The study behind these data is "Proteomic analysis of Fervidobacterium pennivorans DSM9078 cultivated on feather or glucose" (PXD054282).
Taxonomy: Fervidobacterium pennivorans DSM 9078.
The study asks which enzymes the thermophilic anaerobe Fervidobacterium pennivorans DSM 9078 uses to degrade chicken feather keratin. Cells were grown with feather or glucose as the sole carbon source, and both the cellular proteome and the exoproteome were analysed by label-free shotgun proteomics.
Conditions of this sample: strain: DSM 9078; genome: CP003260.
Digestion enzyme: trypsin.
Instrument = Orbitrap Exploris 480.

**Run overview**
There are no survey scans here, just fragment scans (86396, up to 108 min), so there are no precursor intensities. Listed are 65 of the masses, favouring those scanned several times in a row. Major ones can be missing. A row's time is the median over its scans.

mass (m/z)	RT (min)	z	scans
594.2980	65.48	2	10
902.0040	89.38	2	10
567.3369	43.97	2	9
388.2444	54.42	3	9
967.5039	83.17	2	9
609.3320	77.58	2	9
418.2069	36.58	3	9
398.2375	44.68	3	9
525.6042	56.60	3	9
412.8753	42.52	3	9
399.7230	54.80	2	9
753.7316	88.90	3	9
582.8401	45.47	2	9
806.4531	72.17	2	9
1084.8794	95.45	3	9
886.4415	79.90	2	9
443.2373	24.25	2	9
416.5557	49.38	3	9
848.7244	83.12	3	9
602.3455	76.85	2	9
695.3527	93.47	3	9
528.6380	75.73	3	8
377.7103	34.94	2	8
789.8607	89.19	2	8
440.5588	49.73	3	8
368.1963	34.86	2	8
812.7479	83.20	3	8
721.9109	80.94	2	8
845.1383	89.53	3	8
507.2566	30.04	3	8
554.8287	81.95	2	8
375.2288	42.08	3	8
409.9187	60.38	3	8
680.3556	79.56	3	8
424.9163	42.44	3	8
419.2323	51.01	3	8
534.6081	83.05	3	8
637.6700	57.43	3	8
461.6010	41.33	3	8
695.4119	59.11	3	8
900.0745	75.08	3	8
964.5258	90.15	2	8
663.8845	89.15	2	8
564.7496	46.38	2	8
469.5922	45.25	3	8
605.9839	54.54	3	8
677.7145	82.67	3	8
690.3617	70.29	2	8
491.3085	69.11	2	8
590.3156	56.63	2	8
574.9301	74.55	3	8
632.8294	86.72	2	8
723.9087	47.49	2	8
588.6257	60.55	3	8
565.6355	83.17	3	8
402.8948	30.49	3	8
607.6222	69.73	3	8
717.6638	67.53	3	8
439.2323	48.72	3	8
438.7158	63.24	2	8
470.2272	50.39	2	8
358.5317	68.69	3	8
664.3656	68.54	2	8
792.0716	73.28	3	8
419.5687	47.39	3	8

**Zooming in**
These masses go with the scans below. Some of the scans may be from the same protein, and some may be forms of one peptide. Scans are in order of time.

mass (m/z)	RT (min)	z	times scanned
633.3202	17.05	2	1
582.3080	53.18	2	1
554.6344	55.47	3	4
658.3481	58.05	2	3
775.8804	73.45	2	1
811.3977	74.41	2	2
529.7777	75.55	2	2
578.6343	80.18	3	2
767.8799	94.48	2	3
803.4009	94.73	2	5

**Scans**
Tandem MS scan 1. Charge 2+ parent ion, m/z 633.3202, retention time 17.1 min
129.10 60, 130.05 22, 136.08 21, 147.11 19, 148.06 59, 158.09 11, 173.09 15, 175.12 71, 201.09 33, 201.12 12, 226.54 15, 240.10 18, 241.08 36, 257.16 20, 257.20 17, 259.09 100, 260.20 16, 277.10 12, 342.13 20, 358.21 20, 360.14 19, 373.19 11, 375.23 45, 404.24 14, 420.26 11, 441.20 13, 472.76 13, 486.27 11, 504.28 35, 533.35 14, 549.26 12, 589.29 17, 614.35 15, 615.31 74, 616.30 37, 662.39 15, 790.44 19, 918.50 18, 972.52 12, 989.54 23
Leading candidate: KKYLEQQAEE (99%)
Fragment assignments: y(1)-H2O at 130.05 | immonium Y at 136.08 | y(1) at 148.06 | b(2) at 257.20 | y(2)-H2O at 259.09 | y(2) at 277.10 | b(3) at 420.26 | b(8)-H2O++ at 486.27 | b(4) at 533.35 | b(5) at 662.39 | b(6) at 790.44 | b(7) at 918.50 | b(8)-NH3 at 972.52 | b(8) at 989.54

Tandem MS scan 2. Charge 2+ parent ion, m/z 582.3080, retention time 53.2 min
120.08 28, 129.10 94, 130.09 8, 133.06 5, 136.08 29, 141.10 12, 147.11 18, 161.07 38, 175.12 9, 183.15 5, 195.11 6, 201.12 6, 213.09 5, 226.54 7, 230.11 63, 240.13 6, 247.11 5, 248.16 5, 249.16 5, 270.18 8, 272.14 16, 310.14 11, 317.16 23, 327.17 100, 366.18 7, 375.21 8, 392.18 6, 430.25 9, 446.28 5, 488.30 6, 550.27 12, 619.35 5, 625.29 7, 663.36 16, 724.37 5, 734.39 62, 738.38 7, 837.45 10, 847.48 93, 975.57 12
Leading candidate: FAKYDIVPPN (99%)
Fragment assignments: immonium F at 120.08 | y(1) at 133.06 | immonium Y at 136.08 | y(2)-NH3 at 213.09 | y(2) at 230.11 | y(3)-NH3 at 310.14 | y(3) at 327.17 | internal-YDI at 392.18 | b(5) at 625.29 | b(6) at 738.38 | b(7) at 837.45

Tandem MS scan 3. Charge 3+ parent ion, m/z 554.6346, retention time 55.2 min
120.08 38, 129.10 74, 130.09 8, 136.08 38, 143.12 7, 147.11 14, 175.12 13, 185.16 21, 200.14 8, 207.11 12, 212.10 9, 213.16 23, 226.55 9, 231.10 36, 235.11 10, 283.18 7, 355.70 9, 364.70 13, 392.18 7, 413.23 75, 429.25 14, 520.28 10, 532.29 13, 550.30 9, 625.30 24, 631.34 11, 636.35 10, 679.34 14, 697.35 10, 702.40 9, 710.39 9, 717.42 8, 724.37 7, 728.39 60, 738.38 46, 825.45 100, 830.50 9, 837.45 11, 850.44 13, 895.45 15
Relative to scan 2, the neutral mass is about 498.28 Da heavier. Shared peaks include scan 2's b(5), b(6) and b(7). Shifted by that mass: that scan's y(1) to 631.34 (y(5) here), y(2) to 728.39 (y(6) here), y(3) to 825.45 (y(7) here).
Leading candidate: FAKYDIVPPNIQEK (90%)
Fragment assignments: immonium F at 120.08 | y(1)-H2O at 129.10 | y(1)-NH3 at 130.09 | immonium Y at 136.08 | y(1) at 147.11 | internal-IV-CO at 185.16 | internal-AK at 200.14 | internal-PN at 212.10 | internal-IV at 213.16 | y(6)-H2O++ at 355.70 | y(6)++ at 364.70 | internal-YDI at 392.18 | y(7)++ at 413.23 | internal-KYDI at 520.28 | internal-PPNIQ at 550.30 | b(5) at 625.30 | y(5) at 631.34 | internal-PPNIQE at 679.34 | y(6)-H2O at 710.39 | y(6) at 728.39 | b(6) at 738.38 | y(7) at 825.45 | b(7) at 837.45

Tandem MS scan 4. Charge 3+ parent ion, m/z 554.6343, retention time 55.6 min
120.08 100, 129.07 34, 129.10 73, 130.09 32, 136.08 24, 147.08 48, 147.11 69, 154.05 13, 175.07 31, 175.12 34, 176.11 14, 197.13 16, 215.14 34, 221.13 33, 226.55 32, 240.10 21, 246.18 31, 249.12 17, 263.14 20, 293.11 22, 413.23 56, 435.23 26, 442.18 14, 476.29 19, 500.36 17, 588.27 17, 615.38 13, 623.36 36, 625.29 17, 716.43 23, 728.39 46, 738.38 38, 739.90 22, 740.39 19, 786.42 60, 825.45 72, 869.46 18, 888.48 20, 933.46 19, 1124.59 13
Same precursor as scan 3 and at about the same time. The peaks in common include that scan's b(5), b(6), y(1), y(6), y(7) and y(7)++.
Leading candidate: FAKYDIVPPNIQEK (90%)
Fragment assignments: immonium F at 120.08 | y(1)-H2O at 129.10 | y(1)-NH3 at 130.09 | immonium Y at 136.08 | y(1) at 147.11 | y(7)++ at 413.23 | b(5) at 625.29 | y(6) at 728.39 | b(6) at 738.38 | y(7) at 825.45
Further peaks fit a co-eluting peptide: SSM[+15.9949]YFMVVK, 2+, precursor 554.26. Ions: b(2) at 175.07 | y(2) at 246.18 | y(4) at 476.29 | y(5) at 623.36 | y(6) at 786.42 | y(7) at 933.46

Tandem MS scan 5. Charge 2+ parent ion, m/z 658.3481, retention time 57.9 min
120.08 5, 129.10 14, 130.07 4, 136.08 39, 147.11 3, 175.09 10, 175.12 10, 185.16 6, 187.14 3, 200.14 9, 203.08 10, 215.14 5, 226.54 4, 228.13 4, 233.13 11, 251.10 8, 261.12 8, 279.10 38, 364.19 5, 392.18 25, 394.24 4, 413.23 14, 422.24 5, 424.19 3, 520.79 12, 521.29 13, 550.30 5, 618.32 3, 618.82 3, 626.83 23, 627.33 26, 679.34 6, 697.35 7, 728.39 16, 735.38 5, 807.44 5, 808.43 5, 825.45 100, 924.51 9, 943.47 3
Compared with scan 4, the neutral mass is about 346.20 Da lighter. The peaks in common include scan 4's y(1), y(6), y(7) and y(7)++. Moved by the same mass: that scan's b(5) to 279.10 (b(2) here), b(6) to 392.18 (b(3) here).
Leading candidate: YDIVPPNIQEK (99%)
Fragment assignments: y(1)-H2O at 129.10 | immonium Y at 136.08 | y(1) at 147.11 | internal-NI-CO at 200.14 | internal-NI at 228.13 | a(2) at 251.10 | b(2) at 279.10 | a(3) at 364.19 | b(3) at 392.18 | y(7)++ at 413.23 | internal-PPNI at 422.24 | internal-PPNIQ at 550.30 | internal-PPNIQE at 679.34 | y(6) at 728.39 | y(7)-H2O at 807.44 | y(7)-NH3 at 808.43 | y(7) at 825.45 | y(8) at 924.51

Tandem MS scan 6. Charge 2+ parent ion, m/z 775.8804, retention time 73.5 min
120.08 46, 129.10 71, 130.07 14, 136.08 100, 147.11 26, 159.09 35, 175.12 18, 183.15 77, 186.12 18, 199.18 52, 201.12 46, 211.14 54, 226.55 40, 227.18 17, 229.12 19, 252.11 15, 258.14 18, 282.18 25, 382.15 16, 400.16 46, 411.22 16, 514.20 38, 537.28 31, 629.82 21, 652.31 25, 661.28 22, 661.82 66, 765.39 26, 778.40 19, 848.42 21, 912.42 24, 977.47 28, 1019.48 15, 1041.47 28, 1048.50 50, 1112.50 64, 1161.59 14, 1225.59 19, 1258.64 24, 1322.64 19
Leading candidate: EVPLAEM[+15.9949]LDFQSR (99%)
Fragment assignments: immonium F at 120.08 | y(1) at 175.12 | a(2) at 201.12 | b(2) at 229.12 | internal-PLA at 282.18 | internal-PLAE at 411.22 | y(4) at 537.28 | y(11)-CH4SO++ at 629.82 | y(5) at 652.31 | y(11)++ at 661.82 | y(6) at 765.39 | y(7)-CH4SO at 848.42 | y(7) at 912.42 | y(8)-CH4SO at 977.47 | y(8) at 1041.47 | y(9)-CH4SO at 1048.50 | y(9) at 1112.50 | y(10)-CH4SO at 1161.59 | y(10) at 1225.59 | y(11)-CH4SO at 1258.64 | y(11) at 1322.64

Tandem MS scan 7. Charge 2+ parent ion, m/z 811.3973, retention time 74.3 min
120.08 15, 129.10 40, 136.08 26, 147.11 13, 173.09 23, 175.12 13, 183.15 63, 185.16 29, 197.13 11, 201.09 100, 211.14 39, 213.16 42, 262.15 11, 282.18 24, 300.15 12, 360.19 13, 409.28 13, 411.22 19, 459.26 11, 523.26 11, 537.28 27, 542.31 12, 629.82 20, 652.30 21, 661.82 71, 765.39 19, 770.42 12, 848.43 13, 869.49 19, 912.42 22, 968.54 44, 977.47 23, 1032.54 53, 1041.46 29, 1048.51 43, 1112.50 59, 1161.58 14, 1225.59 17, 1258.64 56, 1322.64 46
Compared with scan 6, the neutral mass is about 71.03 Da heavier. Recurring here: that scan's y(5), y(6), y(7), y(8), y(9), y(10), y(11) and y(11)++. Moved by the same mass: scan 6's b(2) to 300.15 (b(3) here).
Leading candidate: AEVPLAEM[+15.9949]LDFQSR (99%)
Fragment assignments: immonium F at 120.08 | a(2) at 173.09 | y(1) at 175.12 | internal-PL-CO at 183.15 | internal-VP at 197.13 | b(2) at 201.09 | internal-PL at 211.14 | y(2) at 262.15 | internal-PLA at 282.18 | b(3) at 300.15 | internal-PLAE at 411.22 | y(4) at 537.28 | y(11)-CH4SO++ at 629.82 | y(5) at 652.30 | y(11)++ at 661.82 | y(6) at 765.39 | y(7)-CH4SO at 848.43 | y(7) at 912.42 | y(8)-CH4SO at 977.47 | y(8) at 1041.46 | y(9)-CH4SO at 1048.51 | y(9) at 1112.50 | y(10)-CH4SO at 1161.58 | y(10) at 1225.59 | y(11)-CH4SO at 1258.64 | y(11) at 1322.64

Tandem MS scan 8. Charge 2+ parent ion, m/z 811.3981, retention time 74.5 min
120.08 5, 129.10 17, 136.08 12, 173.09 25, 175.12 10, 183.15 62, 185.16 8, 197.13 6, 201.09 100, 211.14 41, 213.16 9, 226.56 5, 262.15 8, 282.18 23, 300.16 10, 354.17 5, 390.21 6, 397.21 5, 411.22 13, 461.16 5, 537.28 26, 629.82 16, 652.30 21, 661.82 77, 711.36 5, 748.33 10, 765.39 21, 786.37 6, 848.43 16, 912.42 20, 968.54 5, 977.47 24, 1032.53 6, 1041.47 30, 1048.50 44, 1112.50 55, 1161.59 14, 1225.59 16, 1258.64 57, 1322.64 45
Same precursor as scan 7 and at about the same time. Recurring here: that scan's y(5), y(6), y(7), y(8), y(9), y(10), y(11) and y(11)++.
Leading candidate: AEVPLAEM[+15.9949]LDFQSR (99%)
Fragment assignments: immonium F at 120.08 | a(2) at 173.09 | y(1) at 175.12 | internal-PL-CO at 183.15 | internal-VP at 197.13 | b(2) at 201.09 | internal-PL at 211.14 | y(2) at 262.15 | internal-PLA at 282.18 | b(3) at 300.16 | y(3) at 390.21 | b(4) at 397.21 | internal-PLAE at 411.22 | y(4) at 537.28 | y(11)-CH4SO++ at 629.82 | y(5) at 652.30 | y(11)++ at 661.82 | y(12)++ at 711.36 | y(6) at 765.39 | y(7)-CH4SO at 848.43 | y(7) at 912.42 | y(8)-CH4SO at 977.47 | y(8) at 1041.47 | y(9)-CH4SO at 1048.50 | y(9) at 1112.50 | y(10)-CH4SO at 1161.59 | y(10) at 1225.59 | y(11)-CH4SO at 1258.64 | y(11) at 1322.64

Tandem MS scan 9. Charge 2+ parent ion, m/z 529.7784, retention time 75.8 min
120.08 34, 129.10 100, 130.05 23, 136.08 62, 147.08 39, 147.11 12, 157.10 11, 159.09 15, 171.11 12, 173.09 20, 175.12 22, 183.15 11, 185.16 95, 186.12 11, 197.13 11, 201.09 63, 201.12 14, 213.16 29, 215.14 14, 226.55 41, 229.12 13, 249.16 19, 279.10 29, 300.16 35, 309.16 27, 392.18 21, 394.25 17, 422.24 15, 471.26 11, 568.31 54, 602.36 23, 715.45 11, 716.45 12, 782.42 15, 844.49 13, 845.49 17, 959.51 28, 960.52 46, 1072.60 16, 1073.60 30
Against scan 5, the neutral mass is about 257.14 Da lighter. Shared peaks include scan 5's b(2) and b(3). Moved by the same mass: that scan's y(6) to 471.26 (y(4) here), y(7) to 568.31 (y(5) here).
Leading candidate: YDIVPPNIQ (99%)
Fragment assignments: y(1)-NH3 at 130.05 | immonium Y at 136.08 | y(1) at 147.08 | b(2) at 279.10 | internal-PPN at 309.16 | b(3) at 392.18 | internal-PPNI at 422.24 | y(4) at 471.26 | y(5) at 568.31

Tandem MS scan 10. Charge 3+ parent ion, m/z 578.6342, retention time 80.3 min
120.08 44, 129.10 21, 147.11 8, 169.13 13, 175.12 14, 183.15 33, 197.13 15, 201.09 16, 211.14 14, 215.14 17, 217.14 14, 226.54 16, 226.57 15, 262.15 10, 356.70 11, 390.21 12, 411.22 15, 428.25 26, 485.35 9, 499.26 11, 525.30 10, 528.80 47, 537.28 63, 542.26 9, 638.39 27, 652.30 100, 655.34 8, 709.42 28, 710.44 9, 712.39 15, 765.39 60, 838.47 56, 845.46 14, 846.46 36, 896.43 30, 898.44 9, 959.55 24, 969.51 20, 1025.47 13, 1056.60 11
Relative to scan 8, the neutral mass is about 112.10 Da heavier. The peaks in common include that scan's y(1), y(2), y(3), y(4), y(5) and y(6).
Leading candidate: KAEVPLAEMLDFQSR (99%)
Fragment assignments: immonium F at 120.08 | internal-VP-CO at 169.13 | y(1) at 175.12 | internal-PL-CO at 183.15 | internal-VP at 197.13 | internal-AE at 201.09 | internal-PL at 211.14 | y(2) at 262.15 | y(3) at 390.21 | b(4)-NH3 at 411.22 | b(4) at 428.25 | b(5) at 525.30 | y(4) at 537.28 | b(6) at 638.39 | y(5) at 652.30 | internal-PLAEML at 655.34 | b(7) at 709.42 | y(6) at 765.39 | b(8) at 838.47 | y(7) at 896.43 | b(9) at 969.51 | y(8) at 1025.47

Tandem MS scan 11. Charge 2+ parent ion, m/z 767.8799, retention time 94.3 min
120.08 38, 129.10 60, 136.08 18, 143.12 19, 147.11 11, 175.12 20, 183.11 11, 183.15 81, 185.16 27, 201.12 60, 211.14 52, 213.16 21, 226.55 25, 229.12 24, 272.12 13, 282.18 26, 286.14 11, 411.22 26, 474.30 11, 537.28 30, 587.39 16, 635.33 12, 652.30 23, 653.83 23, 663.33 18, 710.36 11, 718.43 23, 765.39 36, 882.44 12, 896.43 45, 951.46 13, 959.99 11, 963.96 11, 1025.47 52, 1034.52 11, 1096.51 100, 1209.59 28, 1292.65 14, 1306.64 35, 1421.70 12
Relative to scan 6, the neutral mass is about 16.00 Da lighter. Shared peaks include scan 6's b(2), y(1), y(4), y(5) and y(6). Shifted by that mass: that scan's y(7) to 896.43, y(8) to 1025.47, y(9) to 1096.51, y(10) to 1209.59, y(11) to 1306.64.
Leading candidate: EVPLAEMLDFQSR (99%)
Fragment assignments: immonium F at 120.08 | y(1) at 175.12 | internal-PL-CO at 183.15 | a(2) at 201.12 | internal-PL at 211.14 | b(2) at 229.12 | internal-PLA at 282.18 | internal-PLAE at 411.22 | y(4) at 537.28 | y(5) at 652.30 | y(11)++ at 653.83 | y(6) at 765.39 | y(7) at 896.43 | y(8) at 1025.47 | y(9) at 1096.51 | y(10) at 1209.59 | y(11) at 1306.64

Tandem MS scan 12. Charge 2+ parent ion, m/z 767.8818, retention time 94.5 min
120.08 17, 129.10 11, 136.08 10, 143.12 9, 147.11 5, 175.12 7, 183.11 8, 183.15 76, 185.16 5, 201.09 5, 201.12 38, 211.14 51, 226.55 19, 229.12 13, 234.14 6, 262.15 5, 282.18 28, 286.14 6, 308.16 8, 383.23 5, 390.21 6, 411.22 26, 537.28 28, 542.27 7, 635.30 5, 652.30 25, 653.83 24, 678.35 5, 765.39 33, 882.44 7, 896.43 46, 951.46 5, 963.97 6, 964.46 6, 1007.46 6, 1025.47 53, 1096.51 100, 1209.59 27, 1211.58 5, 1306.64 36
The same precursor as scan 11 and at about the same time. Recurring here: that scan's y(5), y(6), y(7), y(8), y(9), y(10), y(11) and y(11)++.
Leading candidate: EVPLAEMLDFQSR (99%)
Fragment assignments: immonium F at 120.08 | y(1) at 175.12 | internal-PL-CO at 183.15 | internal-AE at 201.09 | a(2) at 201.12 | internal-PL at 211.14 | b(2) at 229.12 | y(2) at 262.15 | internal-PLA at 282.18 | b(3)-H2O at 308.16 | y(3) at 390.21 | internal-PLAE at 411.22 | y(4) at 537.28 | internal-PLAEM at 542.27 | y(5) at 652.30 | y(11)++ at 653.83 | y(6) at 765.39 | y(7) at 896.43 | y(8)-H2O at 1007.46 | y(8) at 1025.47 | y(9) at 1096.51 | y(10) at 1209.59 | y(11) at 1306.64

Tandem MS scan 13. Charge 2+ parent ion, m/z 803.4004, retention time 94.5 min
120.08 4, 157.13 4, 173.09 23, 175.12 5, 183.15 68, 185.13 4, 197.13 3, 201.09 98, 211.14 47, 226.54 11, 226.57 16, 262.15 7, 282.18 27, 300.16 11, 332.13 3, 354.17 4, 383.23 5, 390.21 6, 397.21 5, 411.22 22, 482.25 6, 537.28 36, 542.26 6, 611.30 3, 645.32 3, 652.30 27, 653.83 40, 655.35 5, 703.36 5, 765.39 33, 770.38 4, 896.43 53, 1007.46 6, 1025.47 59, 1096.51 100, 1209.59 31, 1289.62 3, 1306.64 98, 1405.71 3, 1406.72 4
Against scan 7, the neutral mass is about 15.99 Da lighter. Recurring here: that scan's b(2), b(3), y(1), y(2), y(4), y(5) and y(6). Moved by the same mass: that scan's y(7) to 896.43, y(8) to 1025.47, y(9) to 1096.51, y(10) to 1209.59, y(11) to 1306.64.
Leading candidate: AEVPLAEMLDFQSR (99%)
Fragment assignments: immonium F at 120.08 | internal-LA-CO at 157.13 | a(2) at 173.09 | y(1) at 175.12 | internal-PL-CO at 183.15 | internal-LA at 185.13 | internal-VP at 197.13 | b(2) at 201.09 | internal-PL at 211.14 | y(2) at 262.15 | internal-PLA at 282.18 | b(3) at 300.16 | internal-AEM at 332.13 | y(3) at 390.21 | b(4) at 397.21 | internal-PLAE at 411.22 | y(4) at 537.28 | internal-PLAEM at 542.26 | y(5) at 652.30 | y(11)++ at 653.83 | internal-PLAEML at 655.35 | y(12)++ at 703.36 | y(6) at 765.39 | y(7) at 896.43 | y(8)-H2O at 1007.46 | y(8) at 1025.47 | y(9) at 1096.51 | y(10) at 1209.59 | y(11)-NH3 at 1289.62 | y(11) at 1306.64 | y(12) at 1405.71 | y(12) isotope at 1406.72

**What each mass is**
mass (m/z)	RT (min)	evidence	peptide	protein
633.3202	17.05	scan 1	KKYLEQQAEE	Elongation factor G (H9U9J8)
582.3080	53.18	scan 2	FAKYDIVPPN	Elongation factor G (H9U9J8)
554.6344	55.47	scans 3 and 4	FAKYDIVPPNIQEK	Elongation factor G (H9U9J8)
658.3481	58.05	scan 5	YDIVPPNIQEK	Elongation factor G (H9U9J8)
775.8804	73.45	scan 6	EVPLAEM[+15.9949]LDFQSR	Elongation factor G (H9U9J8)
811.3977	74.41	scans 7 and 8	AEVPLAEM[+15.9949]LDFQSR	Elongation factor G (H9U9J8)
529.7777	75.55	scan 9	YDIVPPNIQ	Elongation factor G (H9U9J8)
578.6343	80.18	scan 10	KAEVPLAEMLDFQSR	Elongation factor G (H9U9J8)
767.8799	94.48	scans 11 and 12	EVPLAEMLDFQSR	Elongation factor G (H9U9J8)
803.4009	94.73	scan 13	AEVPLAEMLDFQSR	Elongation factor G (H9U9J8)

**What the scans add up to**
- Scans 1, 2, 3, 4, 5, 6, 7, 8, 9, 10, 11, 12 and 13: 8 peptides of Elongation factor G (Ferpe_0029, H9U9J8). These scans cover residues 628-642, 657-670 and 676-685 of its 685 residues.